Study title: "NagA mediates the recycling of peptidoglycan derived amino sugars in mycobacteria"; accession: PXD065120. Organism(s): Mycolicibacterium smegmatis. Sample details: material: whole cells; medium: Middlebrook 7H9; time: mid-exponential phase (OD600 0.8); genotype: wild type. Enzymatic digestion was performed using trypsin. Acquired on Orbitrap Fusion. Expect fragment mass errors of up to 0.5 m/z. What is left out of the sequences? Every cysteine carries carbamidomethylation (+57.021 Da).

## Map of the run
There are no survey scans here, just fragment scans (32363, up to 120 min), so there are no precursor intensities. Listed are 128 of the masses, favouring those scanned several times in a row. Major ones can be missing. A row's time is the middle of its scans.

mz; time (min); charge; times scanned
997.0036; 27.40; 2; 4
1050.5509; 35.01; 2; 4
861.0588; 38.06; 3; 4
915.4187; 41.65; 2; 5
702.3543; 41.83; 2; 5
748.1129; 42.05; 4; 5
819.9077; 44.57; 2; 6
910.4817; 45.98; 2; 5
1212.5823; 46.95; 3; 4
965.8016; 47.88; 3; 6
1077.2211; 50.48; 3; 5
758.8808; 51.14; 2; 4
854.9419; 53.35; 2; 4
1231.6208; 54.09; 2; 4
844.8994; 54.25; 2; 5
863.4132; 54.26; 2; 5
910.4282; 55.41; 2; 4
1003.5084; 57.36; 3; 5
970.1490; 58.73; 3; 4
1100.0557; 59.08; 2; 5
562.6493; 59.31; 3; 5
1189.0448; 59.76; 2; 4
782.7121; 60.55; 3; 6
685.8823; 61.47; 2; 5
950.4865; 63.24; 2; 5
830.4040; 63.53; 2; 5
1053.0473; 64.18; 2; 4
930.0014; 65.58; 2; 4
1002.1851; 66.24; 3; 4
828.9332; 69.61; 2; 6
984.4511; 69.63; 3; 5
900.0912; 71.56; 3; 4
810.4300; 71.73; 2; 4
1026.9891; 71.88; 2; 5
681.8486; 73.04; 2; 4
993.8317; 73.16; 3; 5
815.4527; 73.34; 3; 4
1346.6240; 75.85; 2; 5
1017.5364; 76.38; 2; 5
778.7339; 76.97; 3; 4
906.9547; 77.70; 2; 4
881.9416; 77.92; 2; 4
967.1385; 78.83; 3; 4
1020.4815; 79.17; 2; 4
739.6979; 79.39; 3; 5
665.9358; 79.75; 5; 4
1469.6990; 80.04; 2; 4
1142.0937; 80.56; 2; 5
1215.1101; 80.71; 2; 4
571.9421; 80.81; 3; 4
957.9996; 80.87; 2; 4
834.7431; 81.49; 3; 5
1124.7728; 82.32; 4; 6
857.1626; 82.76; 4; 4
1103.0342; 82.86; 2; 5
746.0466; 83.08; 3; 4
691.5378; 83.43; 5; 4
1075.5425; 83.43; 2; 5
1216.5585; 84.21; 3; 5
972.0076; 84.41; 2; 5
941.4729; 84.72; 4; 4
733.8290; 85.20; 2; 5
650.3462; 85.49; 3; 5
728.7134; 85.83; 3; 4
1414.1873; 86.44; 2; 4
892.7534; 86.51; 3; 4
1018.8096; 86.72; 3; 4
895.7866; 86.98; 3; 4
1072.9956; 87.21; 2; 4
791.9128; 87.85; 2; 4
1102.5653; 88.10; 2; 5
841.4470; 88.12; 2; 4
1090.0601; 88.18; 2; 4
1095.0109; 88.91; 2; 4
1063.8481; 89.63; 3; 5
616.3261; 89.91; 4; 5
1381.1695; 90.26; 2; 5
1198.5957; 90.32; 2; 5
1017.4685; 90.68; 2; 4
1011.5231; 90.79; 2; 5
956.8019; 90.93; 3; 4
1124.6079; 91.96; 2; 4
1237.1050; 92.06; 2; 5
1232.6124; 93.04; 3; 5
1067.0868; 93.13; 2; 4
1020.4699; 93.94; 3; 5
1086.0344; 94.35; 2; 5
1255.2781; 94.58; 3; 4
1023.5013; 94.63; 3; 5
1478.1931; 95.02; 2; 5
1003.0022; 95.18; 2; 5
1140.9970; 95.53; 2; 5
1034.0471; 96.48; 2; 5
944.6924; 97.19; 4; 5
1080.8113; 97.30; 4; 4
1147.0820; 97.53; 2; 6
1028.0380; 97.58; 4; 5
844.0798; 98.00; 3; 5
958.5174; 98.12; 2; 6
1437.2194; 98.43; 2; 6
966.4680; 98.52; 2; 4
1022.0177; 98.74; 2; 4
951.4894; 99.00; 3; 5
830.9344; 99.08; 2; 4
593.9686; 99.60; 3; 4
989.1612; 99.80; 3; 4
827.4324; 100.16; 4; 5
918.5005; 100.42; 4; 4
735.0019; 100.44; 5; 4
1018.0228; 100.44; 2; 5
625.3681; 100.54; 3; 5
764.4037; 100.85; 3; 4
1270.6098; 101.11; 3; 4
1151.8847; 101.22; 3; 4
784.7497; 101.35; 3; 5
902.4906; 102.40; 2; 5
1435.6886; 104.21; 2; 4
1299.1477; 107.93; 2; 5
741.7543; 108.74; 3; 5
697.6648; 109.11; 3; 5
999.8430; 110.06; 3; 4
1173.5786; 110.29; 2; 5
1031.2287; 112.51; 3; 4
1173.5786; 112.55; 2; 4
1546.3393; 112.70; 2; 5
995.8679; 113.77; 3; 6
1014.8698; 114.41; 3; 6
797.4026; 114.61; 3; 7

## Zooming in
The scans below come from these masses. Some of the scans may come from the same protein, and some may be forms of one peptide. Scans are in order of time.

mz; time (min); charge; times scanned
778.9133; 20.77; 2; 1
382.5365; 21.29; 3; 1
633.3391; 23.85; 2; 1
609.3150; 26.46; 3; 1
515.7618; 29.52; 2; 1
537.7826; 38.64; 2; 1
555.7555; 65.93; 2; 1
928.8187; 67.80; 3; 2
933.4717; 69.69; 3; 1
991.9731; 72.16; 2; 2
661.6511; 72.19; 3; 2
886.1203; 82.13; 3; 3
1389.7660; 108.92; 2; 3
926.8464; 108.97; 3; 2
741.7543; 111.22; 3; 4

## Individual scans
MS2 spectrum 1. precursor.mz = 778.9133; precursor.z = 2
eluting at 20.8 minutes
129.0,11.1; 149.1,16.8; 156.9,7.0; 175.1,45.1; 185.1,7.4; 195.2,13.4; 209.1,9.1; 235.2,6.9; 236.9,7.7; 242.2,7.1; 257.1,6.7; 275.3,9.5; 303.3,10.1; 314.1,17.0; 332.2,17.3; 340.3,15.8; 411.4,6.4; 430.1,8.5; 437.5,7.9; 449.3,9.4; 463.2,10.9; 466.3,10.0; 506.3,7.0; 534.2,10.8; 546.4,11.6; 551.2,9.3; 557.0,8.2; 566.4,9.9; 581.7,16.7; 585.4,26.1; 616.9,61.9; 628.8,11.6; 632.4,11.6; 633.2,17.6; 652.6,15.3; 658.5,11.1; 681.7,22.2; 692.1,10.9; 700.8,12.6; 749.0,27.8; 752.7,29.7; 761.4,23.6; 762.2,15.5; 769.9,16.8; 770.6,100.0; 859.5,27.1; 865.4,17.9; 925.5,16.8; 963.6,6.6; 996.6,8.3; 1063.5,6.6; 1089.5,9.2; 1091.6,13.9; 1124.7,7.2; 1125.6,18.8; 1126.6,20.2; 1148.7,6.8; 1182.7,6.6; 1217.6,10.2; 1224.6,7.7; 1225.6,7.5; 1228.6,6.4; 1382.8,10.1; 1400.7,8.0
Candidates:
  RYIGAAPPAGHGPHR | 99%
Protein: Phospholipid-binding protein, PBP family (MSMEG_4199, A0QZZ0)
Fragment assignments:
129.0,11.1 = a1; 149.1,16.8 = unknown; 156.9,7.0 = y1-H2O; 175.1,45.1 = y1; 185.1,7.4 = unknown; 195.2,13.4 = unknown; 209.1,9.1 = unknown; 235.2,6.9 = unknown; 236.9,7.7 = unknown; 242.2,7.1 = unknown; 257.1,6.7 = unknown; 275.3,9.5 = unknown; 303.3,10.1 = b2-NH3; 314.1,17.0 = unknown; 332.2,17.3 = unknown; 340.3,15.8 = unknown; 411.4,6.4 = unknown; 430.1,8.5 = unknown; 437.5,7.9 = unknown; 449.3,9.4 = b9^2 or y4-NH3; 463.2,10.9 = y9^2; 466.3,10.0 = y4; 506.3,7.0 = unknown; 534.2,10.8 = y11^2; 546.4,11.6 = b11^2; 551.2,9.3 = unknown; 557.0,8.2 = unknown; 566.4,9.9 = unknown; 581.7,16.7 = unknown; 585.4,26.1 = y5-H2O; 616.9,61.9 = unknown; 628.8,11.6 = unknown; 632.4,11.6 = b6; 633.2,17.6 = unknown; 652.6,15.3 = unknown; 658.5,11.1 = unknown; 681.7,22.2 = unknown; 692.1,10.9 = unknown; 700.8,12.6 = y14^2; 749.0,27.8 = unknown; 752.7,29.7 = unknown; 761.4,23.6 = unknown; 762.2,15.5 = unknown; 769.9,16.8 = prec-H2O^2; 770.6,100.0 = unknown; 859.5,27.1 = unknown; 865.4,17.9 = unknown; 925.5,16.8 = y9; 963.6,6.6 = unknown; 996.6,8.3 = y10; 1063.5,6.6 = a11; 1089.5,9.2 = unknown; 1091.6,13.9 = b11; 1124.7,7.2 = y12; 1125.6,18.8 = unknown; 1126.6,20.2 = unknown; 1148.7,6.8 = b12; 1182.7,6.6 = unknown; 1217.6,10.2 = unknown; 1224.6,7.7 = unknown; 1225.6,7.5 = unknown; 1228.6,6.4 = b13-NH3; 1382.8,10.1 = b14; 1400.7,8.0 = y14

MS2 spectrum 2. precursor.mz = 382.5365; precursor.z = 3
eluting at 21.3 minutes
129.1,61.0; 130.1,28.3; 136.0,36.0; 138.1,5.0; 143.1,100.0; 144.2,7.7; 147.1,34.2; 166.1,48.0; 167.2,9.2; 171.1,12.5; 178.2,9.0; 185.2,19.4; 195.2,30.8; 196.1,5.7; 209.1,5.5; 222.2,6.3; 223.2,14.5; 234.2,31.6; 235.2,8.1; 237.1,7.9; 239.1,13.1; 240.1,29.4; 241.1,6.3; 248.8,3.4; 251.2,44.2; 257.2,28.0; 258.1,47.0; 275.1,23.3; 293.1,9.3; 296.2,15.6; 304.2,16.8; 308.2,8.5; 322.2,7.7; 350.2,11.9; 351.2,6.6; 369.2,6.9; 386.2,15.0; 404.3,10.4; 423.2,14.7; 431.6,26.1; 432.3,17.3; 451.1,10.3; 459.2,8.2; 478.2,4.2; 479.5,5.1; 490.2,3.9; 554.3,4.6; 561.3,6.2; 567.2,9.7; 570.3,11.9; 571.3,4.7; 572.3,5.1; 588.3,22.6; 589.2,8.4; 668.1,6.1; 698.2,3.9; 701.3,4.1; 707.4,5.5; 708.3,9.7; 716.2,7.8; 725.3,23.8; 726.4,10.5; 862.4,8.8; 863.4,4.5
Candidates:
  AVIHGTYEQK | 99%
Protein: Phospholipid-binding protein, PBP family (MSMEG_4199, A0QZZ0)
Fragment assignments:
129.1,61.0 = y1-H2O; 130.1,28.3 = unknown; 136.0,36.0 = immonium Y; 138.1,5.0 = y2^2; 143.1,100.0 = a2; 144.2,7.7 = unknown; 147.1,34.2 = y1; 166.1,48.0 = unknown; 167.2,9.2 = unknown; 171.1,12.5 = b2; 178.2,9.0 = unknown; 185.2,19.4 = unknown; 195.2,30.8 = unknown; 196.1,5.7 = unknown; 209.1,5.5 = unknown; 222.2,6.3 = unknown; 223.2,14.5 = unknown; 234.2,31.6 = unknown; 235.2,8.1 = unknown; 237.1,7.9 = unknown; 239.1,13.1 = unknown; 240.1,29.4 = b5^2; 241.1,6.3 = unknown; 248.8,3.4 = unknown; 251.2,44.2 = unknown; 257.2,28.0 = y2-H2O; 258.1,47.0 = y2-NH3; 275.1,23.3 = y2; 293.1,9.3 = unknown; 296.2,15.6 = unknown; 304.2,16.8 = unknown; 308.2,8.5 = unknown; 322.2,7.7 = unknown; 350.2,11.9 = unknown; 351.2,6.6 = unknown; 369.2,6.9 = unknown; 386.2,15.0 = y3-H2O; 404.3,10.4 = y3; 423.2,14.7 = unknown; 431.6,26.1 = y7^2; 432.3,17.3 = unknown; 451.1,10.3 = unknown; 459.2,8.2 = unknown; 478.2,4.2 = b5; 479.5,5.1 = unknown; 490.2,3.9 = unknown; 554.3,4.6 = unknown; 561.3,6.2 = b6-H2O; 567.2,9.7 = y4; 570.3,11.9 = unknown; 571.3,4.7 = unknown; 572.3,5.1 = unknown; 588.3,22.6 = unknown; 589.2,8.4 = unknown; 668.1,6.1 = y5; 698.2,3.9 = unknown; 701.3,4.1 = unknown; 707.4,5.5 = unknown; 708.3,9.7 = unknown; 716.2,7.8 = unknown; 725.3,23.8 = y6; 726.4,10.5 = y6 M+1; 862.4,8.8 = y7; 863.4,4.5 = y7 M+1

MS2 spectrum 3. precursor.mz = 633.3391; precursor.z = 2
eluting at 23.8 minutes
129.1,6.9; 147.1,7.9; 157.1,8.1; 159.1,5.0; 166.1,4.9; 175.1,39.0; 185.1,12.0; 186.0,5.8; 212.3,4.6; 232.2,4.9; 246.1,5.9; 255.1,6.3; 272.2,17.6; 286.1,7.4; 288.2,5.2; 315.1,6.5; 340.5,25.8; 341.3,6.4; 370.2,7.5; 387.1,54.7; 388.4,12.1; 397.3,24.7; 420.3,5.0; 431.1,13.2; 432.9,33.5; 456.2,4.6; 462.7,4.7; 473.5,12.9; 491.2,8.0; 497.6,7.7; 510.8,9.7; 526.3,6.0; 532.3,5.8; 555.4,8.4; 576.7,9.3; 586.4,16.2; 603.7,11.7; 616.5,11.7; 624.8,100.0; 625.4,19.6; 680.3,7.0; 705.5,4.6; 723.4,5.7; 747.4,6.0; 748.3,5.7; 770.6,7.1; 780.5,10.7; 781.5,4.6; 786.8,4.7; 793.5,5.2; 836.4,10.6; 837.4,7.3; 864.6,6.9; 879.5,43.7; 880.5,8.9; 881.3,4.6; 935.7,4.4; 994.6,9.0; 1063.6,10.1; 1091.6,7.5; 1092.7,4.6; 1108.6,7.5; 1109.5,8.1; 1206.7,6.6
Candidates:
  RDDVGHLAVGAR | 99%
Protein: Imidazolonepropionase (hutI, A0QRN6)
Fragment assignments:
129.1,6.9 = a1; 147.1,7.9 = unknown; 157.1,8.1 = y1-H2O; 159.1,5.0 = unknown; 166.1,4.9 = unknown; 175.1,39.0 = y1; 185.1,12.0 = unknown; 186.0,5.8 = unknown; 212.3,4.6 = unknown; 232.2,4.9 = unknown; 246.1,5.9 = y2; 255.1,6.3 = b2-NH3; 272.2,17.6 = b2; 286.1,7.4 = y3-NH3; 288.2,5.2 = unknown; 315.1,6.5 = unknown; 340.5,25.8 = unknown; 341.3,6.4 = unknown; 370.2,7.5 = b3-NH3; 387.1,54.7 = b3; 388.4,12.1 = b7-H2O^2; 397.3,24.7 = b7^2; 420.3,5.0 = unknown; 431.1,13.2 = unknown; 432.9,33.5 = b8^2; 456.2,4.6 = y5-NH3; 462.7,4.7 = unknown; 473.5,12.9 = y5 or b9-H2O^2; 491.2,8.0 = unknown; 497.6,7.7 = unknown; 510.8,9.7 = b10^2; 526.3,6.0 = b5-NH3; 532.3,5.8 = unknown; 555.4,8.4 = y11^2; 576.7,9.3 = unknown; 586.4,16.2 = y6; 603.7,11.7 = unknown; 616.5,11.7 = unknown; 624.8,100.0 = prec-H2O^2; 625.4,19.6 = unknown; 680.3,7.0 = b6; 705.5,4.6 = y7-H2O; 723.4,5.7 = y7; 747.4,6.0 = unknown; 748.3,5.7 = unknown; 770.6,7.1 = unknown; 780.5,10.7 = y8; 781.5,4.6 = y8 M+1; 786.8,4.7 = unknown; 793.5,5.2 = b7; 836.4,10.6 = unknown; 837.4,7.3 = unknown; 864.6,6.9 = unknown; 879.5,43.7 = y9; 880.5,8.9 = y9 M+1; 881.3,4.6 = unknown; 935.7,4.4 = unknown; 994.6,9.0 = y10; 1063.6,10.1 = a11; 1091.6,7.5 = unknown; 1092.7,4.6 = unknown; 1108.6,7.5 = unknown; 1109.5,8.1 = y11; 1206.7,6.6 = unknown

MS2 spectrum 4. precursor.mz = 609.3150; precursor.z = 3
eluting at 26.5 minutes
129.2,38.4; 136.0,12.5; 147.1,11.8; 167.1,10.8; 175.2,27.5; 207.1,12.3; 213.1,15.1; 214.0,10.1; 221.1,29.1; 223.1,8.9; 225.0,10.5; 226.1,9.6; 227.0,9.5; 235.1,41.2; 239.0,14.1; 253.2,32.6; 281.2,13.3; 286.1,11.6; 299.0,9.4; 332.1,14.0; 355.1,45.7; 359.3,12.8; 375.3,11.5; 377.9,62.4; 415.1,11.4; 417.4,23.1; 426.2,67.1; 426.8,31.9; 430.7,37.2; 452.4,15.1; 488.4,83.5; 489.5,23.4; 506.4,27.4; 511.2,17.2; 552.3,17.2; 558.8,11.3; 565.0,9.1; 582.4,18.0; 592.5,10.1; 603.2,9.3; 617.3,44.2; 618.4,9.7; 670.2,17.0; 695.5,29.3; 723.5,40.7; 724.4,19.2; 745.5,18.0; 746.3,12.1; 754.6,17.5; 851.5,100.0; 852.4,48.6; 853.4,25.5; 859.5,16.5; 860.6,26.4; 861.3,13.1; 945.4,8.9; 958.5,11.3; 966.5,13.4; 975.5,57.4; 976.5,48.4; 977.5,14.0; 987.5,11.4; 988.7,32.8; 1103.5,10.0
Candidates:
  REPGAVLHDPHEIAER | 99%
Protein: 5-oxoprolinase subunit A (pxpA, I7G9S5)
Fragment assignments:
129.2,38.4 = a1; 136.0,12.5 = unknown; 147.1,11.8 = unknown; 167.1,10.8 = unknown; 175.2,27.5 = y1; 207.1,12.3 = unknown; 213.1,15.1 = unknown; 214.0,10.1 = unknown; 221.1,29.1 = unknown; 223.1,8.9 = unknown; 225.0,10.5 = unknown; 226.1,9.6 = unknown; 227.0,9.5 = unknown; 235.1,41.2 = unknown; 239.0,14.1 = unknown; 253.2,32.6 = unknown; 281.2,13.3 = unknown; 286.1,11.6 = b2; 299.0,9.4 = unknown; 332.1,14.0 = unknown; 355.1,45.7 = a3; 359.3,12.8 = unknown; 375.3,11.5 = y3; 377.9,62.4 = y6^2; 415.1,11.4 = unknown; 417.4,23.1 = unknown; 426.2,67.1 = y7^2; 426.8,31.9 = unknown; 430.7,37.2 = b8^2; 452.4,15.1 = unknown; 488.4,83.5 = y4 or b9^2; 489.5,23.4 = unknown; 506.4,27.4 = unknown; 511.2,17.2 = b5; 552.3,17.2 = y9^2; 558.8,11.3 = unknown; 565.0,9.1 = unknown; 582.4,18.0 = a6; 592.5,10.1 = unknown; 603.2,9.3 = unknown; 617.3,44.2 = y5; 618.4,9.7 = y5 M+1; 670.2,17.0 = b12^2; 695.5,29.3 = a7; 723.5,40.7 = b7; 724.4,19.2 = b7 M+1; 745.5,18.0 = unknown; 746.3,12.1 = unknown; 754.6,17.5 = y6; 851.5,100.0 = y7; 852.4,48.6 = y7 M+1; 853.4,25.5 = unknown; 859.5,16.5 = unknown; 860.6,26.4 = b8; 861.3,13.1 = unknown; 945.4,8.9 = unknown; 958.5,11.3 = unknown; 966.5,13.4 = y8; 975.5,57.4 = b9; 976.5,48.4 = unknown; 977.5,14.0 = unknown; 987.5,11.4 = unknown; 988.7,32.8 = unknown; 1103.5,10.0 = y9

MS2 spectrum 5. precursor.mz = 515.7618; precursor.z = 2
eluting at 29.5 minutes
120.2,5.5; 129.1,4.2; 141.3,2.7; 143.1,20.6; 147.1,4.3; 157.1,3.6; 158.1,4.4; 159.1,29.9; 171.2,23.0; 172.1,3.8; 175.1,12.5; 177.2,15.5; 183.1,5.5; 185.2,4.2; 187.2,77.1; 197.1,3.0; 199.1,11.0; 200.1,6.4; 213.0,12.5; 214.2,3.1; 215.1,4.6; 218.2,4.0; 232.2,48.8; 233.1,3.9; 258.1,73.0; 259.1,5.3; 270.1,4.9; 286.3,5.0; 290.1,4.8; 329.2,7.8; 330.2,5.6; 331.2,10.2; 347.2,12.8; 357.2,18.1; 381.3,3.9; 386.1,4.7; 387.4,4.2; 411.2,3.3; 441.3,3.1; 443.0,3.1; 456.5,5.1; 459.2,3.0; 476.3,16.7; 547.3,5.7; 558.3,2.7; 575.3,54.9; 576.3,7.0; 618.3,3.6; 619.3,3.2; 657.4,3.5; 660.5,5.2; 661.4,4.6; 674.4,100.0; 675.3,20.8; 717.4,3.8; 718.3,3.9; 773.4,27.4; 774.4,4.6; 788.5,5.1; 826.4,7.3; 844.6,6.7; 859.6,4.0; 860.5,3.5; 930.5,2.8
Candidates:
  DAAVVVEDGR | 99%
Protein: Imidazolonepropionase (hutI, A0QRN6)
Fragment assignments:
120.2,5.5 = unknown; 129.1,4.2 = unknown; 141.3,2.7 = unknown; 143.1,20.6 = unknown; 147.1,4.3 = unknown; 157.1,3.6 = y1-H2O; 158.1,4.4 = y1-NH3; 159.1,29.9 = a2; 171.2,23.0 = unknown; 172.1,3.8 = unknown; 175.1,12.5 = y1; 177.2,15.5 = unknown; 183.1,5.5 = unknown; 185.2,4.2 = unknown; 187.2,77.1 = b2; 197.1,3.0 = unknown; 199.1,11.0 = unknown; 200.1,6.4 = unknown; 213.0,12.5 = unknown; 214.2,3.1 = unknown; 215.1,4.6 = unknown; 218.2,4.0 = unknown; 232.2,48.8 = y2; 233.1,3.9 = unknown; 258.1,73.0 = b3; 259.1,5.3 = unknown; 270.1,4.9 = unknown; 286.3,5.0 = unknown; 290.1,4.8 = unknown; 329.2,7.8 = unknown; 330.2,5.6 = unknown; 331.2,10.2 = unknown; 347.2,12.8 = y3; 357.2,18.1 = b4; 381.3,3.9 = unknown; 386.1,4.7 = unknown; 387.4,4.2 = unknown; 411.2,3.3 = unknown; 441.3,3.1 = unknown; 443.0,3.1 = unknown; 456.5,5.1 = unknown; 459.2,3.0 = y4-NH3; 476.3,16.7 = y4; 547.3,5.7 = unknown; 558.3,2.7 = y5-NH3; 575.3,54.9 = y5; 576.3,7.0 = y5 M+1; 618.3,3.6 = unknown; 619.3,3.2 = unknown; 657.4,3.5 = y6-NH3; 660.5,5.2 = unknown; 661.4,4.6 = unknown; 674.4,100.0 = y6; 675.3,20.8 = y6 M+1; 717.4,3.8 = unknown; 718.3,3.9 = unknown; 773.4,27.4 = y7; 774.4,4.6 = y7 M+1; 788.5,5.1 = unknown; 826.4,7.3 = y8-H2O; 844.6,6.7 = y8; 859.6,4.0 = unknown; 860.5,3.5 = unknown; 930.5,2.8 = unknown

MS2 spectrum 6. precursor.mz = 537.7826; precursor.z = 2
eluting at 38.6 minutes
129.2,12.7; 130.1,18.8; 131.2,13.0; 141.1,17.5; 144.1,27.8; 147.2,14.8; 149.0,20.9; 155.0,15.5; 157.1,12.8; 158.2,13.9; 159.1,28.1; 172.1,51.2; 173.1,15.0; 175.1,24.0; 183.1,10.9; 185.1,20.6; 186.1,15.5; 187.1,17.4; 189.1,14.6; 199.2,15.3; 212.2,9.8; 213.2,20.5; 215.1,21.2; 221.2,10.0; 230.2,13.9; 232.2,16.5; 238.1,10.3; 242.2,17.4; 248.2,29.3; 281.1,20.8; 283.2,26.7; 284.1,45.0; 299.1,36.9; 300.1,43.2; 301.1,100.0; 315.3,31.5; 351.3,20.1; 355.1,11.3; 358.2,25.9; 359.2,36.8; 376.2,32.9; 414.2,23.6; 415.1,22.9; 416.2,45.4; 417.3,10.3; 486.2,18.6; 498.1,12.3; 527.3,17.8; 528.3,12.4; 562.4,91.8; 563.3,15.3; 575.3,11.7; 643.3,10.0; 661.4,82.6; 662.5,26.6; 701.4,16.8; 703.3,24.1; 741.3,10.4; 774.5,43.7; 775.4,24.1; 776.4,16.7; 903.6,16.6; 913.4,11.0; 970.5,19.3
Candidates:
  NGEIVWQTK | 99%
Protein: Imidazolonepropionase (hutI, A0QRN6)
Fragment assignments:
129.2,12.7 = y1-H2O; 130.1,18.8 = y1-NH3; 131.2,13.0 = unknown; 141.1,17.5 = unknown; 144.1,27.8 = a2; 147.2,14.8 = y1; 149.0,20.9 = unknown; 155.0,15.5 = b2-NH3; 157.1,12.8 = unknown; 158.2,13.9 = unknown; 159.1,28.1 = immonium W; 172.1,51.2 = b2; 173.1,15.0 = unknown; 175.1,24.0 = unknown; 183.1,10.9 = unknown; 185.1,20.6 = unknown; 186.1,15.5 = unknown; 187.1,17.4 = unknown; 189.1,14.6 = unknown; 199.2,15.3 = unknown; 212.2,9.8 = unknown; 213.2,20.5 = unknown; 215.1,21.2 = unknown; 221.2,10.0 = unknown; 230.2,13.9 = y2-H2O; 232.2,16.5 = unknown; 238.1,10.3 = unknown; 242.2,17.4 = unknown; 248.2,29.3 = y2; 281.1,20.8 = unknown; 283.2,26.7 = b3-H2O; 284.1,45.0 = b3-NH3; 299.1,36.9 = unknown; 300.1,43.2 = unknown; 301.1,100.0 = b3; 315.3,31.5 = unknown; 351.3,20.1 = unknown; 355.1,11.3 = unknown; 358.2,25.9 = y3-H2O; 359.2,36.8 = y3-NH3; 376.2,32.9 = y3; 414.2,23.6 = b4; 415.1,22.9 = unknown; 416.2,45.4 = unknown; 417.3,10.3 = unknown; 486.2,18.6 = unknown; 498.1,12.3 = unknown; 527.3,17.8 = unknown; 528.3,12.4 = unknown; 562.4,91.8 = y4; 563.3,15.3 = y4 M+1; 575.3,11.7 = unknown; 643.3,10.0 = unknown; 661.4,82.6 = y5; 662.5,26.6 = y5 M+1; 701.4,16.8 = unknown; 703.3,24.1 = unknown; 741.3,10.4 = unknown; 774.5,43.7 = y6; 775.4,24.1 = y6 M+1; 776.4,16.7 = unknown; 903.6,16.6 = y7; 913.4,11.0 = unknown; 970.5,19.3 = unknown

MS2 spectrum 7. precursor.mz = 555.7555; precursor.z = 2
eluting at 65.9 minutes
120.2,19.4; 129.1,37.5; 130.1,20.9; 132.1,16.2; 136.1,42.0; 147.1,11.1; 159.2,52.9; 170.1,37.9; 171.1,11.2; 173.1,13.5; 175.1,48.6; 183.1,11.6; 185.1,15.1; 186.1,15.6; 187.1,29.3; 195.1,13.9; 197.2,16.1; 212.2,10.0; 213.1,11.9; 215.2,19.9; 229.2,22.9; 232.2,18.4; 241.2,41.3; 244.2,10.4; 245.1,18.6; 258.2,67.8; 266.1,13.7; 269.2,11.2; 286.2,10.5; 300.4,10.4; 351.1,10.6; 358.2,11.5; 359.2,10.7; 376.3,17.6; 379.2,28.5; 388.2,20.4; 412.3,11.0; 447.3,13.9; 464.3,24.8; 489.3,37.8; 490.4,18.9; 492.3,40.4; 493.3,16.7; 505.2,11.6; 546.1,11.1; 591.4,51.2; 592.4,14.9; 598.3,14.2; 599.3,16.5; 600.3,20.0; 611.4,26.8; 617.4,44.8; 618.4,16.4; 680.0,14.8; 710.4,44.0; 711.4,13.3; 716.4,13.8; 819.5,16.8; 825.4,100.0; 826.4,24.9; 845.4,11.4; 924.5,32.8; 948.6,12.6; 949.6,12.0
Candidates:
  WVDVFCER | 99%
Protein: Imidazolonepropionase (hutI, A0QRN6)
Fragment assignments:
120.2,19.4 = immonium F; 129.1,37.5 = unknown; 130.1,20.9 = unknown; 132.1,16.2 = unknown; 136.1,42.0 = unknown; 147.1,11.1 = unknown; 159.2,52.9 = unknown; 170.1,37.9 = unknown; 171.1,11.2 = unknown; 173.1,13.5 = unknown; 175.1,48.6 = y1; 183.1,11.6 = unknown; 185.1,15.1 = unknown; 186.1,15.6 = unknown; 187.1,29.3 = unknown; 195.1,13.9 = unknown; 197.2,16.1 = unknown; 212.2,10.0 = unknown; 213.1,11.9 = unknown; 215.2,19.9 = unknown; 229.2,22.9 = unknown; 232.2,18.4 = unknown; 241.2,41.3 = unknown; 244.2,10.4 = unknown; 245.1,18.6 = unknown; 258.2,67.8 = a2; 266.1,13.7 = unknown; 269.2,11.2 = unknown; 286.2,10.5 = b2; 300.4,10.4 = unknown; 351.1,10.6 = unknown; 358.2,11.5 = unknown; 359.2,10.7 = unknown; 376.3,17.6 = unknown; 379.2,28.5 = unknown; 388.2,20.4 = unknown; 412.3,11.0 = unknown; 447.3,13.9 = unknown; 464.3,24.8 = y3; 489.3,37.8 = unknown; 490.4,18.9 = unknown; 492.3,40.4 = unknown; 493.3,16.7 = unknown; 505.2,11.6 = unknown; 546.1,11.1 = unknown; 591.4,51.2 = unknown; 592.4,14.9 = unknown; 598.3,14.2 = unknown; 599.3,16.5 = unknown; 600.3,20.0 = unknown; 611.4,26.8 = y4; 617.4,44.8 = unknown; 618.4,16.4 = unknown; 680.0,14.8 = unknown; 710.4,44.0 = y5; 711.4,13.3 = y5 M+1; 716.4,13.8 = unknown; 819.5,16.8 = unknown; 825.4,100.0 = y6; 826.4,24.9 = y6 M+1; 845.4,11.4 = unknown; 924.5,32.8 = y7; 948.6,12.6 = unknown; 949.6,12.0 = unknown

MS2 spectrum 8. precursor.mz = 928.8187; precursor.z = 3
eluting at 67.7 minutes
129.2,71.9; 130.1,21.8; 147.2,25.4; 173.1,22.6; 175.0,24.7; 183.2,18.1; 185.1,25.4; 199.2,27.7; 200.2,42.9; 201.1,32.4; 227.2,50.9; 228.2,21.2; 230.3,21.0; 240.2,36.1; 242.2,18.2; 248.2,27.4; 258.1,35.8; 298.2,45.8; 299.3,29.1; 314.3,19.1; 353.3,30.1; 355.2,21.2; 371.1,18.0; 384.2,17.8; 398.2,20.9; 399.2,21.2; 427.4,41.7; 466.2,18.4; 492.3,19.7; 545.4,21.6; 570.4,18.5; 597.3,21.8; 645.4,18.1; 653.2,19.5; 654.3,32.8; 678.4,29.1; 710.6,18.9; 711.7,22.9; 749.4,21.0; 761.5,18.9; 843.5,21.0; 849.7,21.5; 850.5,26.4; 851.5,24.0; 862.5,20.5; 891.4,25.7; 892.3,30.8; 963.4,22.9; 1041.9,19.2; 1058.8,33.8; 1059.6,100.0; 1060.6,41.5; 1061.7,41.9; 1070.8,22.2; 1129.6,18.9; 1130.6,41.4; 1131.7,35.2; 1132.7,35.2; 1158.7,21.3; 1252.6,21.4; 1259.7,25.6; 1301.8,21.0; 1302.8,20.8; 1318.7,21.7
Candidates:
  KEILGQYGLHDTDTGSPEAQVALLTK | 90%
Protein: Small ribosomal subunit protein uS15 (rpsO, A0QVQ3)
Fragment assignments:
129.2,71.9 = y1-H2O; 130.1,21.8 = unknown; 147.2,25.4 = y1; 173.1,22.6 = unknown; 175.0,24.7 = unknown; 183.2,18.1 = unknown; 185.1,25.4 = unknown; 199.2,27.7 = unknown; 200.2,42.9 = unknown; 201.1,32.4 = unknown; 227.2,50.9 = unknown; 228.2,21.2 = unknown; 230.3,21.0 = unknown; 240.2,36.1 = b2-H2O; 242.2,18.2 = unknown; 248.2,27.4 = y2; 258.1,35.8 = b2; 298.2,45.8 = unknown; 299.3,29.1 = unknown; 314.3,19.1 = unknown; 353.3,30.1 = b3-H2O; 355.2,21.2 = unknown; 371.1,18.0 = b3; 384.2,17.8 = unknown; 398.2,20.9 = unknown; 399.2,21.2 = unknown; 427.4,41.7 = unknown; 466.2,18.4 = b4-H2O; 492.3,19.7 = unknown; 545.4,21.6 = y5; 570.4,18.5 = b10^2; 597.3,21.8 = unknown; 645.4,18.1 = unknown; 653.2,19.5 = unknown; 654.3,32.8 = unknown; 678.4,29.1 = b12^2; 710.6,18.9 = unknown; 711.7,22.9 = unknown; 749.4,21.0 = unknown; 761.5,18.9 = unknown; 843.5,21.0 = y8; 849.7,21.5 = unknown; 850.5,26.4 = unknown; 851.5,24.0 = unknown; 862.5,20.5 = unknown; 891.4,25.7 = unknown; 892.3,30.8 = y17^2; 963.4,22.9 = unknown; 1041.9,19.2 = unknown; 1058.8,33.8 = y20^2; 1059.6,100.0 = unknown; 1060.6,41.5 = unknown; 1061.7,41.9 = unknown; 1070.8,22.2 = b20^2; 1129.6,18.9 = unknown; 1130.6,41.4 = unknown; 1131.7,35.2 = unknown; 1132.7,35.2 = unknown; 1158.7,21.3 = unknown; 1252.6,21.4 = unknown; 1259.7,25.6 = unknown; 1301.8,21.0 = unknown; 1302.8,20.8 = unknown; 1318.7,21.7 = unknown

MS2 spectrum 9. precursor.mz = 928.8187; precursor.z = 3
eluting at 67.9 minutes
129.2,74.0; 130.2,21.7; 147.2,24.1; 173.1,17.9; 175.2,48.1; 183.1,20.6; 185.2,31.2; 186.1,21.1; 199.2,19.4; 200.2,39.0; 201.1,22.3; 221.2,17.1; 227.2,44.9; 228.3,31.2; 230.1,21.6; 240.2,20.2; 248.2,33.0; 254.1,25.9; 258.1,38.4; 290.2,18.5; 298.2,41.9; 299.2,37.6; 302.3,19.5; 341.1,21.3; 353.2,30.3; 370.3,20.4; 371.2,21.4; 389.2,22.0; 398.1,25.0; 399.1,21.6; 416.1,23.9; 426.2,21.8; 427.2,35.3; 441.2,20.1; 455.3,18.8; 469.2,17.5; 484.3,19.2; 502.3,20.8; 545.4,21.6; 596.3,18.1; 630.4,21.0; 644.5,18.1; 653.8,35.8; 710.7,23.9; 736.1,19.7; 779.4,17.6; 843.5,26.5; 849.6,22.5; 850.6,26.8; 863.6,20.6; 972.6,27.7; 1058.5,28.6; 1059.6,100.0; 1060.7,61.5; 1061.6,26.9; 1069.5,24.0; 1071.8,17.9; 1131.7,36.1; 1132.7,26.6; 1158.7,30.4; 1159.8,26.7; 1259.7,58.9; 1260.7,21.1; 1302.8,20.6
The same precursor as scan 8 and at about the same time. Shared peaks include scan 8's b2, b3, y1, y2, y5, y8 and y20^2.
Candidates:
  KEILGQYGLHDTDTGSPEAQVALLTK | 90%
Protein: Small ribosomal subunit protein uS15 (rpsO, A0QVQ3)
Fragment assignments:
129.2,74.0 = y1-H2O; 130.2,21.7 = unknown; 147.2,24.1 = y1; 173.1,17.9 = unknown; 175.2,48.1 = unknown; 183.1,20.6 = unknown; 185.2,31.2 = unknown; 186.1,21.1 = unknown; 199.2,19.4 = unknown; 200.2,39.0 = unknown; 201.1,22.3 = unknown; 221.2,17.1 = unknown; 227.2,44.9 = unknown; 228.3,31.2 = unknown; 230.1,21.6 = a2 or y2-H2O; 240.2,20.2 = b2-H2O; 248.2,33.0 = y2; 254.1,25.9 = unknown; 258.1,38.4 = b2; 290.2,18.5 = unknown; 298.2,41.9 = unknown; 299.2,37.6 = unknown; 302.3,19.5 = unknown; 341.1,21.3 = unknown; 353.2,30.3 = b3-H2O; 370.3,20.4 = unknown; 371.2,21.4 = b3; 389.2,22.0 = unknown; 398.1,25.0 = unknown; 399.1,21.6 = unknown; 416.1,23.9 = unknown; 426.2,21.8 = unknown; 427.2,35.3 = unknown; 441.2,20.1 = unknown; 455.3,18.8 = unknown; 469.2,17.5 = unknown; 484.3,19.2 = b4; 502.3,20.8 = unknown; 545.4,21.6 = y5; 596.3,18.1 = unknown; 630.4,21.0 = unknown; 644.5,18.1 = y6; 653.8,35.8 = unknown; 710.7,23.9 = unknown; 736.1,19.7 = b13^2; 779.4,17.6 = unknown; 843.5,26.5 = y8; 849.6,22.5 = b16-H2O^2; 850.6,26.8 = unknown; 863.6,20.6 = unknown; 972.6,27.7 = y9; 1058.5,28.6 = y20^2; 1059.6,100.0 = unknown; 1060.7,61.5 = unknown; 1061.6,26.9 = unknown; 1069.5,24.0 = y10; 1071.8,17.9 = unknown; 1131.7,36.1 = unknown; 1132.7,26.6 = unknown; 1158.7,30.4 = unknown; 1159.8,26.7 = unknown; 1259.7,58.9 = unknown; 1260.7,21.1 = unknown; 1302.8,20.6 = unknown

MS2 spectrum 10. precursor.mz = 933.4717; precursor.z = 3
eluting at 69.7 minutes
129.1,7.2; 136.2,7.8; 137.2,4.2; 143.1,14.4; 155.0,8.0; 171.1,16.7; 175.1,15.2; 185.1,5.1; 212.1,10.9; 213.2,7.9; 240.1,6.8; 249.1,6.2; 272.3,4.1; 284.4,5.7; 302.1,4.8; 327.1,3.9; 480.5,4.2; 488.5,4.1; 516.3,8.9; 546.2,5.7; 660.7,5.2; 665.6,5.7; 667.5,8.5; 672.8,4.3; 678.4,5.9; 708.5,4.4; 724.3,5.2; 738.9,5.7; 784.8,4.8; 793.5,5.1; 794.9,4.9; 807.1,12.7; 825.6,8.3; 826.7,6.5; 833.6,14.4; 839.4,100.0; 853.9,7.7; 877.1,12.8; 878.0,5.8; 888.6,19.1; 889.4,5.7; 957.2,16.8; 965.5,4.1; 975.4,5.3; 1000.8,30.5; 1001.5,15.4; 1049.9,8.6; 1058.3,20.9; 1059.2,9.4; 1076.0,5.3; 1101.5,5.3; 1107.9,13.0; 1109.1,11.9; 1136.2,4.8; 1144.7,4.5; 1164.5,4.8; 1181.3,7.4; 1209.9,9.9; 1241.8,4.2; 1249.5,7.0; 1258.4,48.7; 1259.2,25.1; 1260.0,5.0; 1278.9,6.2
Candidates:
  AVIPGFVDSHAHLVFAGDRSEEFAAR | 99%
Protein: Imidazolonepropionase (hutI, A0QRN6)
Fragment assignments:
129.1,7.2 = unknown; 136.2,7.8 = unknown; 137.2,4.2 = unknown; 143.1,14.4 = a2; 155.0,8.0 = unknown; 171.1,16.7 = b2; 175.1,15.2 = y1; 185.1,5.1 = unknown; 212.1,10.9 = unknown; 213.2,7.9 = unknown; 240.1,6.8 = unknown; 249.1,6.2 = unknown; 272.3,4.1 = unknown; 284.4,5.7 = b3; 302.1,4.8 = unknown; 327.1,3.9 = unknown; 480.5,4.2 = unknown; 488.5,4.1 = unknown; 516.3,8.9 = unknown; 546.2,5.7 = unknown; 660.7,5.2 = unknown; 665.6,5.7 = unknown; 667.5,8.5 = y18^3; 672.8,4.3 = b13^2; 678.4,5.9 = y12^2; 708.5,4.4 = unknown; 724.3,5.2 = unknown; 738.9,5.7 = unknown; 784.8,4.8 = unknown; 793.5,5.1 = unknown; 794.9,4.9 = unknown; 807.1,12.7 = y22^3; 825.6,8.3 = unknown; 826.7,6.5 = unknown; 833.6,14.4 = unknown; 839.4,100.0 = y23^3; 853.9,7.7 = unknown; 877.1,12.8 = y24^3; 878.0,5.8 = unknown; 888.6,19.1 = y16^2; 889.4,5.7 = unknown; 957.2,16.8 = y17^2; 965.5,4.1 = y8; 975.4,5.3 = unknown; 1000.8,30.5 = y18^2; 1001.5,15.4 = unknown; 1049.9,8.6 = unknown; 1058.3,20.9 = y19^2; 1059.2,9.4 = unknown; 1076.0,5.3 = unknown; 1101.5,5.3 = unknown; 1107.9,13.0 = y20^2; 1109.1,11.9 = unknown; 1136.2,4.8 = unknown; 1144.7,4.5 = unknown; 1164.5,4.8 = unknown; 1181.3,7.4 = y21^2; 1209.9,9.9 = y22^2; 1241.8,4.2 = b23^2; 1249.5,7.0 = unknown; 1258.4,48.7 = y23^2; 1259.2,25.1 = unknown; 1260.0,5.0 = unknown; 1278.9,6.2 = unknown

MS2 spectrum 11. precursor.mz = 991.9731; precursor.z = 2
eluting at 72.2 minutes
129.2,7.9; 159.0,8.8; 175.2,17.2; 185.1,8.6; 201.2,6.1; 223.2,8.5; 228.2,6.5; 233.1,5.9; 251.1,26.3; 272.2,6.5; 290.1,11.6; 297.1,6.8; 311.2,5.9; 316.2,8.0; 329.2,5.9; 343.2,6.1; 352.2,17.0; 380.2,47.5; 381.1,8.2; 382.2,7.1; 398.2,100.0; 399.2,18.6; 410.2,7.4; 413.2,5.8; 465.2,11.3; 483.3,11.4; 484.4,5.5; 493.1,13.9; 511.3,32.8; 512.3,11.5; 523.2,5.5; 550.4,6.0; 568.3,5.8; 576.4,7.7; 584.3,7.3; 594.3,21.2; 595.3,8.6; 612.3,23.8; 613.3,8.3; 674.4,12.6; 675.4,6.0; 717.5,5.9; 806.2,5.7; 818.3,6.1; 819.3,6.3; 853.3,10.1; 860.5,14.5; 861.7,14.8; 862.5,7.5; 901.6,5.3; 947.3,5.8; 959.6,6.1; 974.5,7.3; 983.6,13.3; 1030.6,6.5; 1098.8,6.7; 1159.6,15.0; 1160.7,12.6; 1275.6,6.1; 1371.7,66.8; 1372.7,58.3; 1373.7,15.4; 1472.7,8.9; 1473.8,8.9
Candidates:
  EMHLTPDEAVWAATAGGAR | 99%
Protein: Imidazolonepropionase (hutI, A0QRN6)
Fragment assignments:
129.2,7.9 = unknown; 159.0,8.8 = immonium W; 175.2,17.2 = y1; 185.1,8.6 = unknown; 201.2,6.1 = unknown; 223.2,8.5 = unknown; 228.2,6.5 = y2-H2O; 233.1,5.9 = a2; 251.1,26.3 = unknown; 272.2,6.5 = unknown; 290.1,11.6 = unknown; 297.1,6.8 = unknown; 311.2,5.9 = unknown; 316.2,8.0 = unknown; 329.2,5.9 = unknown; 343.2,6.1 = y4-NH3; 352.2,17.0 = unknown; 380.2,47.5 = b3-H2O; 381.1,8.2 = b3-H2O M+1; 382.2,7.1 = unknown; 398.2,100.0 = b3; 399.2,18.6 = b3 M+1; 410.2,7.4 = unknown; 413.2,5.8 = y5-H2O; 465.2,11.3 = unknown; 483.3,11.4 = a4; 484.4,5.5 = unknown; 493.1,13.9 = b4-H2O; 511.3,32.8 = b4; 512.3,11.5 = b4 M+1; 523.2,5.5 = unknown; 550.4,6.0 = unknown; 568.3,5.8 = unknown; 576.4,7.7 = unknown; 584.3,7.3 = a5; 594.3,21.2 = b5-H2O; 595.3,8.6 = b5-H2O M+1; 612.3,23.8 = b5; 613.3,8.3 = b5 M+1; 674.4,12.6 = y8; 675.4,6.0 = y8 M+1; 717.5,5.9 = unknown; 806.2,5.7 = unknown; 818.3,6.1 = unknown; 819.3,6.3 = unknown; 853.3,10.1 = unknown; 860.5,14.5 = y9; 861.7,14.8 = unknown; 862.5,7.5 = unknown; 901.6,5.3 = unknown; 947.3,5.8 = unknown; 959.6,6.1 = y10; 974.5,7.3 = unknown; 983.6,13.3 = unknown; 1030.6,6.5 = y11; 1098.8,6.7 = unknown; 1159.6,15.0 = y12; 1160.7,12.6 = y12 M+1; 1275.6,6.1 = unknown; 1371.7,66.8 = y14; 1372.7,58.3 = y14 M+1; 1373.7,15.4 = unknown; 1472.7,8.9 = y15; 1473.8,8.9 = y15 M+1

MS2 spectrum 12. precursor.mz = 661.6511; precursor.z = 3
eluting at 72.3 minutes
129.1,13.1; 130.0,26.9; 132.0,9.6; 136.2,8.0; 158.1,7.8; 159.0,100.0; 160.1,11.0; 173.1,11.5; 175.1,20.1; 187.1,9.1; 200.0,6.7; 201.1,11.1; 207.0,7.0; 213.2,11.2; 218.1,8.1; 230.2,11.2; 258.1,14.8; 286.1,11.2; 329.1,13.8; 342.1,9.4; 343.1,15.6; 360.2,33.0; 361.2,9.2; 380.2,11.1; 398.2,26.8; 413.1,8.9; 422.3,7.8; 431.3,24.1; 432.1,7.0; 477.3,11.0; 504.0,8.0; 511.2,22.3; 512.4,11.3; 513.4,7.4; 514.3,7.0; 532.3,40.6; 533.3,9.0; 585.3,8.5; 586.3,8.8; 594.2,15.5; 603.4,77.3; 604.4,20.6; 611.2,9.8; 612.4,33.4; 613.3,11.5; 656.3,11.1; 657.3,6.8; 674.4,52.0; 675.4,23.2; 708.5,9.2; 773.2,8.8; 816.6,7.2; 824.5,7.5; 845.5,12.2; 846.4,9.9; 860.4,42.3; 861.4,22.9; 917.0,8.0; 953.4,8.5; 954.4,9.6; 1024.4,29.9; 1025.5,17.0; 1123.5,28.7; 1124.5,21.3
Same neutral mass as scan 11, in a different charge state and at about the same time. The peaks in common include scan 11's b3, b4, b5, y1, y8 and y9.
Candidates:
  EMHLTPDEAVWAATAGGAR | 99%
Protein: Imidazolonepropionase (hutI, A0QRN6)
Fragment assignments:
129.1,13.1 = unknown; 130.0,26.9 = unknown; 132.0,9.6 = unknown; 136.2,8.0 = unknown; 158.1,7.8 = y1-NH3; 159.0,100.0 = immonium W; 160.1,11.0 = unknown; 173.1,11.5 = unknown; 175.1,20.1 = y1; 187.1,9.1 = unknown; 200.0,6.7 = unknown; 201.1,11.1 = unknown; 207.0,7.0 = unknown; 213.2,11.2 = unknown; 218.1,8.1 = unknown; 230.2,11.2 = unknown; 258.1,14.8 = unknown; 286.1,11.2 = unknown; 329.1,13.8 = unknown; 342.1,9.4 = unknown; 343.1,15.6 = y4-NH3; 360.2,33.0 = y4; 361.2,9.2 = y4 M+1; 380.2,11.1 = b3-H2O; 398.2,26.8 = b3; 413.1,8.9 = unknown; 422.3,7.8 = unknown; 431.3,24.1 = y5; 432.1,7.0 = y5 M+1; 477.3,11.0 = b8^2; 504.0,8.0 = unknown; 511.2,22.3 = b4; 512.4,11.3 = unknown; 513.4,7.4 = unknown; 514.3,7.0 = unknown; 532.3,40.6 = y6; 533.3,9.0 = y6 M+1; 585.3,8.5 = unknown; 586.3,8.8 = y7-NH3; 594.2,15.5 = b5-H2O; 603.4,77.3 = y7; 604.4,20.6 = y7 M+1; 611.2,9.8 = unknown; 612.4,33.4 = b5; 613.3,11.5 = b5 M+1; 656.3,11.1 = unknown; 657.3,6.8 = unknown; 674.4,52.0 = y8; 675.4,23.2 = y8 M+1; 708.5,9.2 = unknown; 773.2,8.8 = unknown; 816.6,7.2 = unknown; 824.5,7.5 = b7; 845.5,12.2 = unknown; 846.4,9.9 = unknown; 860.4,42.3 = y9; 861.4,22.9 = y9 M+1; 917.0,8.0 = unknown; 953.4,8.5 = b8; 954.4,9.6 = unknown; 1024.4,29.9 = b9; 1025.5,17.0 = b9 M+1; 1123.5,28.7 = b10; 1124.5,21.3 = b10 M+1

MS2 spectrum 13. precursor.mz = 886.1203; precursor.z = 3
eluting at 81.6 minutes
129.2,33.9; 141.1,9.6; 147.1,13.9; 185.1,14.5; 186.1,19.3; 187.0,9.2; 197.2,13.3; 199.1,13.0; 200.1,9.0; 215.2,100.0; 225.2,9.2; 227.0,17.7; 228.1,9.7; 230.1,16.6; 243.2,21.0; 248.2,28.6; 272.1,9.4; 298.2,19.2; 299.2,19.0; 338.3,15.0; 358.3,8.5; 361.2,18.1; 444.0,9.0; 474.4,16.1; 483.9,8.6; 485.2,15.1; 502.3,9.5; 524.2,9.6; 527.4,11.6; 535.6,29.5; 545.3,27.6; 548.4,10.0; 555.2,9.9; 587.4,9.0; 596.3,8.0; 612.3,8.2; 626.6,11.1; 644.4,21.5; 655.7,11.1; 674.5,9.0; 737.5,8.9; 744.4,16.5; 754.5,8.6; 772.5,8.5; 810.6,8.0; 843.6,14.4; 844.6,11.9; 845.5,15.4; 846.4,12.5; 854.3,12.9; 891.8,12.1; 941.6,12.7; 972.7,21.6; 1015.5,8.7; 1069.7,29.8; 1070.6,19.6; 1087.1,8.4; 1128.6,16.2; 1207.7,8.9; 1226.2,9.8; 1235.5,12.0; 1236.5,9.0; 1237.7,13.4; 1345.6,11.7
Relative to scan 8, this peptide measures about 128.10 Da lighter. Recurring here: that scan's y1, y2, y5 and y8. Moved by the same mass: scan 8's b3 to 243.2 (b2 here).
Candidates:
  EILGQYGLHDTDTGSPEAQVALLTK | 99%
Protein: Small ribosomal subunit protein uS15 (rpsO, A0QVQ3)
Fragment assignments:
129.2,33.9 = y1-H2O; 141.1,9.6 = unknown; 147.1,13.9 = y1; 185.1,14.5 = unknown; 186.1,19.3 = unknown; 187.0,9.2 = unknown; 197.2,13.3 = unknown; 199.1,13.0 = unknown; 200.1,9.0 = unknown; 215.2,100.0 = a2; 225.2,9.2 = b2-H2O; 227.0,17.7 = unknown; 228.1,9.7 = unknown; 230.1,16.6 = y2-H2O; 243.2,21.0 = b2; 248.2,28.6 = y2; 272.1,9.4 = unknown; 298.2,19.2 = unknown; 299.2,19.0 = unknown; 338.3,15.0 = b3-H2O; 358.3,8.5 = unknown; 361.2,18.1 = y3; 444.0,9.0 = unknown; 474.4,16.1 = y4; 483.9,8.6 = unknown; 485.2,15.1 = unknown; 502.3,9.5 = unknown; 524.2,9.6 = unknown; 527.4,11.6 = unknown; 535.6,29.5 = unknown; 545.3,27.6 = y5; 548.4,10.0 = unknown; 555.2,9.9 = unknown; 587.4,9.0 = unknown; 596.3,8.0 = unknown; 612.3,8.2 = unknown; 626.6,11.1 = unknown; 644.4,21.5 = y6; 655.7,11.1 = unknown; 674.5,9.0 = unknown; 737.5,8.9 = unknown; 744.4,16.5 = b7-NH3; 754.5,8.6 = y7-H2O; 772.5,8.5 = y7; 810.6,8.0 = unknown; 843.6,14.4 = y8; 844.6,11.9 = unknown; 845.5,15.4 = unknown; 846.4,12.5 = unknown; 854.3,12.9 = unknown; 891.8,12.1 = unknown; 941.6,12.7 = unknown; 972.7,21.6 = y9; 1015.5,8.7 = unknown; 1069.7,29.8 = y10; 1070.6,19.6 = y10 M+1; 1087.1,8.4 = unknown; 1128.6,16.2 = unknown; 1207.7,8.9 = y23^2; 1226.2,9.8 = unknown; 1235.5,12.0 = unknown; 1236.5,9.0 = unknown; 1237.7,13.4 = unknown; 1345.6,11.7 = unknown

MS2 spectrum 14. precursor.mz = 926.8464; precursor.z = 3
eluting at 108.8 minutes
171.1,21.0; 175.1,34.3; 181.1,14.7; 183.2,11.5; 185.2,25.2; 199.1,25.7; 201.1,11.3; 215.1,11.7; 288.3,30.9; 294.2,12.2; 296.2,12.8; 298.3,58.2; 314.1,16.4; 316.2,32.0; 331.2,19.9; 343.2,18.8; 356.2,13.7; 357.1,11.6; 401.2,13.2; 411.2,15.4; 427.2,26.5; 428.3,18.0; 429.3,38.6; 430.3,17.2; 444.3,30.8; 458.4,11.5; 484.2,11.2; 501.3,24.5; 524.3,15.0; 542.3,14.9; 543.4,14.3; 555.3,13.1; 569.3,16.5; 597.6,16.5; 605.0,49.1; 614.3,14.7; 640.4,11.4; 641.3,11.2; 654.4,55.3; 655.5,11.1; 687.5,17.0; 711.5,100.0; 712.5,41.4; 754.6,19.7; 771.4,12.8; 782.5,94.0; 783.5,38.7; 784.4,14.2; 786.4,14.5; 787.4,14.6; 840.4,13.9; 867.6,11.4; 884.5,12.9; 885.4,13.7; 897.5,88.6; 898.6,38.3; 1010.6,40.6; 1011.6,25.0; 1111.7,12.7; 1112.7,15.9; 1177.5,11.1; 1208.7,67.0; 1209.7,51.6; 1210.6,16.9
Candidates:
  TTLLIDNIGSLVTNDPTLDAGPLGVLR | 99%
Protein: Imidazolonepropionase (hutI, A0QRN6)
Fragment assignments:
171.1,21.0 = unknown; 175.1,34.3 = y1; 181.1,14.7 = unknown; 183.2,11.5 = unknown; 185.2,25.2 = unknown; 199.1,25.7 = unknown; 201.1,11.3 = unknown; 215.1,11.7 = unknown; 288.3,30.9 = y2; 294.2,12.2 = unknown; 296.2,12.8 = unknown; 298.3,58.2 = unknown; 314.1,16.4 = unknown; 316.2,32.0 = b3; 331.2,19.9 = unknown; 343.2,18.8 = unknown; 356.2,13.7 = y7^2; 357.1,11.6 = unknown; 401.2,13.2 = unknown; 411.2,15.4 = b4-H2O; 427.2,26.5 = unknown; 428.3,18.0 = unknown; 429.3,38.6 = b4; 430.3,17.2 = unknown; 444.3,30.8 = y4; 458.4,11.5 = unknown; 484.2,11.2 = unknown; 501.3,24.5 = unknown; 524.3,15.0 = b5-H2O; 542.3,14.9 = b5; 543.4,14.3 = unknown; 555.3,13.1 = unknown; 569.3,16.5 = unknown; 597.6,16.5 = unknown; 605.0,49.1 = y12^2; 614.3,14.7 = unknown; 640.4,11.4 = unknown; 641.3,11.2 = unknown; 654.4,55.3 = y6; 655.5,11.1 = y6 M+1; 687.5,17.0 = unknown; 711.5,100.0 = y7; 712.5,41.4 = y7 M+1; 754.6,19.7 = unknown; 771.4,12.8 = b7; 782.5,94.0 = y8; 783.5,38.7 = y8 M+1; 784.4,14.2 = unknown; 786.4,14.5 = unknown; 787.4,14.6 = unknown; 840.4,13.9 = unknown; 867.6,11.4 = unknown; 884.5,12.9 = b8; 885.4,13.7 = unknown; 897.5,88.6 = y9; 898.6,38.3 = y9 M+1; 1010.6,40.6 = y10; 1011.6,25.0 = y10 M+1; 1111.7,12.7 = y11; 1112.7,15.9 = unknown; 1177.5,11.1 = unknown; 1208.7,67.0 = y12; 1209.7,51.6 = y12 M+1; 1210.6,16.9 = unknown

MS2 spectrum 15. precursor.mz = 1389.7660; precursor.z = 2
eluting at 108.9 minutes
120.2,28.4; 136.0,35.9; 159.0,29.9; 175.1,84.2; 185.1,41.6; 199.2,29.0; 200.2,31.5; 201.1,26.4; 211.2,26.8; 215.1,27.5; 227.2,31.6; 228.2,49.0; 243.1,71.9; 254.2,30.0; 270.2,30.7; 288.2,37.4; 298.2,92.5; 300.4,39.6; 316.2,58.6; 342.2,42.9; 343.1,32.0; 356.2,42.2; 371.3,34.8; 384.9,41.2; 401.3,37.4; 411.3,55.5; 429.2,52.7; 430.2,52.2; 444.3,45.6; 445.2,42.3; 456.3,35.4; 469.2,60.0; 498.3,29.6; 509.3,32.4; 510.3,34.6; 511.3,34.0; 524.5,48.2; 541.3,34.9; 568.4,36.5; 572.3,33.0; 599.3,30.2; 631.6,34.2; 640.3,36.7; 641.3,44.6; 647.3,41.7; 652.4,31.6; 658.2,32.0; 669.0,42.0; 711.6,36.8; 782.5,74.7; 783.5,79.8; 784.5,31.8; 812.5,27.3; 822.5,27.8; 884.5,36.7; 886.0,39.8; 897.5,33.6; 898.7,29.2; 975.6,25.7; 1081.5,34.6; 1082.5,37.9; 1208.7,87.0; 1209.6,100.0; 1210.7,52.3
Same neutral mass as scan 14, in a different charge state and at about the same time. Shared peaks include that scan's b3, b4, b8, y4, y7, y8, y9 and y12.
Candidates:
  TTLLIDNIGSLVTNDPTLDAGPLGVLR | 90%
Protein: Imidazolonepropionase (hutI, A0QRN6)
Fragment assignments:
120.2,28.4 = unknown; 136.0,35.9 = unknown; 159.0,29.9 = unknown; 175.1,84.2 = y1 or a2; 185.1,41.6 = unknown; 199.2,29.0 = unknown; 200.2,31.5 = unknown; 201.1,26.4 = unknown; 211.2,26.8 = unknown; 215.1,27.5 = unknown; 227.2,31.6 = unknown; 228.2,49.0 = unknown; 243.1,71.9 = unknown; 254.2,30.0 = unknown; 270.2,30.7 = y2-H2O; 288.2,37.4 = y2 or a3; 298.2,92.5 = b3-H2O; 300.4,39.6 = unknown; 316.2,58.6 = b3; 342.2,42.9 = unknown; 343.1,32.0 = unknown; 356.2,42.2 = unknown; 371.3,34.8 = unknown; 384.9,41.2 = unknown; 401.3,37.4 = unknown; 411.3,55.5 = unknown; 429.2,52.7 = b4; 430.2,52.2 = unknown; 444.3,45.6 = y4; 445.2,42.3 = unknown; 456.3,35.4 = unknown; 469.2,60.0 = unknown; 498.3,29.6 = unknown; 509.3,32.4 = unknown; 510.3,34.6 = unknown; 511.3,34.0 = unknown; 524.5,48.2 = unknown; 541.3,34.9 = unknown; 568.4,36.5 = unknown; 572.3,33.0 = unknown; 599.3,30.2 = unknown; 631.6,34.2 = unknown; 640.3,36.7 = unknown; 641.3,44.6 = unknown; 647.3,41.7 = unknown; 652.4,31.6 = unknown; 658.2,32.0 = unknown; 669.0,42.0 = unknown; 711.6,36.8 = y7; 782.5,74.7 = y8; 783.5,79.8 = unknown; 784.5,31.8 = unknown; 812.5,27.3 = unknown; 822.5,27.8 = unknown; 884.5,36.7 = b8; 886.0,39.8 = unknown; 897.5,33.6 = y9; 898.7,29.2 = unknown; 975.6,25.7 = unknown; 1081.5,34.6 = unknown; 1082.5,37.9 = unknown; 1208.7,87.0 = y12; 1209.6,100.0 = unknown; 1210.7,52.3 = unknown

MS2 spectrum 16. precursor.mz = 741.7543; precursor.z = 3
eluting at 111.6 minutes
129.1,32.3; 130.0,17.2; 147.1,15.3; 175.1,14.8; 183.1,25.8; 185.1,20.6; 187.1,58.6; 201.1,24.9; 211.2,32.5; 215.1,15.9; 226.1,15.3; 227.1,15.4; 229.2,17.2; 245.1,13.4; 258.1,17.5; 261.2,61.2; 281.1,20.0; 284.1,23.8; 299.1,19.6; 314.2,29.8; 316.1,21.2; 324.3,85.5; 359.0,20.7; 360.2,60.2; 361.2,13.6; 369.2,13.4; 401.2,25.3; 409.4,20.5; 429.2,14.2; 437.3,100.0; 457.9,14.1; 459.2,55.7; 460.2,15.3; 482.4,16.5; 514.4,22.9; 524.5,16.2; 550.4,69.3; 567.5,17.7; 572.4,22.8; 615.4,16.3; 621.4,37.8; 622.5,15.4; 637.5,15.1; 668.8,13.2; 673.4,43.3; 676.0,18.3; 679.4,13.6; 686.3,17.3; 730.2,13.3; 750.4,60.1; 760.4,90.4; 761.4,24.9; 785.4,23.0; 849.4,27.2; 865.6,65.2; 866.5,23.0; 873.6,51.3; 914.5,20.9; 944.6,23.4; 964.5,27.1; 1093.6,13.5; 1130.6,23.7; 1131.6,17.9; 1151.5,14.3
Candidates:
  PLLIIAEDVEGEALSTLVVNK | 90%
Protein: Chaperonin GroEL 2 (groEL2, A0QQU5)
Fragment assignments:
129.1,32.3 = y1-H2O; 130.0,17.2 = unknown; 147.1,15.3 = y1; 175.1,14.8 = unknown; 183.1,25.8 = a2; 185.1,20.6 = unknown; 187.1,58.6 = unknown; 201.1,24.9 = unknown; 211.2,32.5 = b2; 215.1,15.9 = unknown; 226.1,15.3 = unknown; 227.1,15.4 = unknown; 229.2,17.2 = unknown; 245.1,13.4 = unknown; 258.1,17.5 = unknown; 261.2,61.2 = y2; 281.1,20.0 = unknown; 284.1,23.8 = unknown; 299.1,19.6 = unknown; 314.2,29.8 = unknown; 316.1,21.2 = unknown; 324.3,85.5 = b3; 359.0,20.7 = unknown; 360.2,60.2 = y3; 361.2,13.6 = y3 M+1; 369.2,13.4 = unknown; 401.2,25.3 = unknown; 409.4,20.5 = unknown; 429.2,14.2 = unknown; 437.3,100.0 = b4; 457.9,14.1 = unknown; 459.2,55.7 = y4; 460.2,15.3 = y4 M+1; 482.4,16.5 = unknown; 514.4,22.9 = unknown; 524.5,16.2 = unknown; 550.4,69.3 = b5; 567.5,17.7 = unknown; 572.4,22.8 = y5; 615.4,16.3 = unknown; 621.4,37.8 = b6; 622.5,15.4 = b6 M+1; 637.5,15.1 = unknown; 668.8,13.2 = unknown; 673.4,43.3 = y6; 676.0,18.3 = b13^2; 679.4,13.6 = unknown; 686.3,17.3 = unknown; 730.2,13.3 = unknown; 750.4,60.1 = b7; 760.4,90.4 = y7; 761.4,24.9 = y7 M+1; 785.4,23.0 = unknown; 849.4,27.2 = unknown; 865.6,65.2 = b8; 866.5,23.0 = b8 M+1; 873.6,51.3 = y8; 914.5,20.9 = unknown; 944.6,23.4 = y9; 964.5,27.1 = b9; 1093.6,13.5 = b10; 1130.6,23.7 = y11; 1131.6,17.9 = y11 M+1; 1151.5,14.3 = unknown

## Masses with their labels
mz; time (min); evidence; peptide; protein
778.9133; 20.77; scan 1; RYIGAAPPAGHGPHR; Phospholipid-binding protein, PBP family (A0QZZ0)
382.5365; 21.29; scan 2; AVIHGTYEQK; Phospholipid-binding protein, PBP family (A0QZZ0)
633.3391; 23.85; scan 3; RDDVGHLAVGAR; hutI
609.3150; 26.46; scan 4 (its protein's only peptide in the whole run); REPGAVLHDPHEIAER; pxpA (rests on one peptide)
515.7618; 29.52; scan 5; DAAVVVEDGR; hutI
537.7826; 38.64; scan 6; NGEIVWQTK; hutI
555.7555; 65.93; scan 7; WVDVFCER; hutI
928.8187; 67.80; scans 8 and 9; KEILGQYGLHDTDTGSPEAQVALLTK; rpsO
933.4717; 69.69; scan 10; AVIPGFVDSHAHLVFAGDRSEEFAAR; hutI
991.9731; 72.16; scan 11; EMHLTPDEAVWAATAGGAR; hutI
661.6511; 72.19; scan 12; EMHLTPDEAVWAATAGGAR; hutI
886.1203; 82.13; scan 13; EILGQYGLHDTDTGSPEAQVALLTK; rpsO
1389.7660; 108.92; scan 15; TTLLIDNIGSLVTNDPTLDAGPLGVLR; hutI
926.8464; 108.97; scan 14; TTLLIDNIGSLVTNDPTLDAGPLGVLR; hutI
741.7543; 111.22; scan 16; PLLIIAEDVEGEALSTLVVNK; groEL2

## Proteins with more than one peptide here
- Scans 1 and 2: 2 peptides of Phospholipid-binding protein, PBP family (MSMEG_4199, A0QZZ0). These scans cover residues 114-128 and 164-173 of its 173 residues.
- Scans 3, 5, 6, 7, 10, 11, 12, 14 and 15: 7 peptides of Imidazolonepropionase (hutI, A0QRN6). These scans cover residues 2-38, 61-86, 195-202, 322-340, 344-355 and 384-392 of its 396 residues.
- Scans 8, 9 and 13: 2 peptides of Small ribosomal subunit protein uS15 (rpsO, A0QVQ3). These scans cover residues 9-34 of its 89 residues.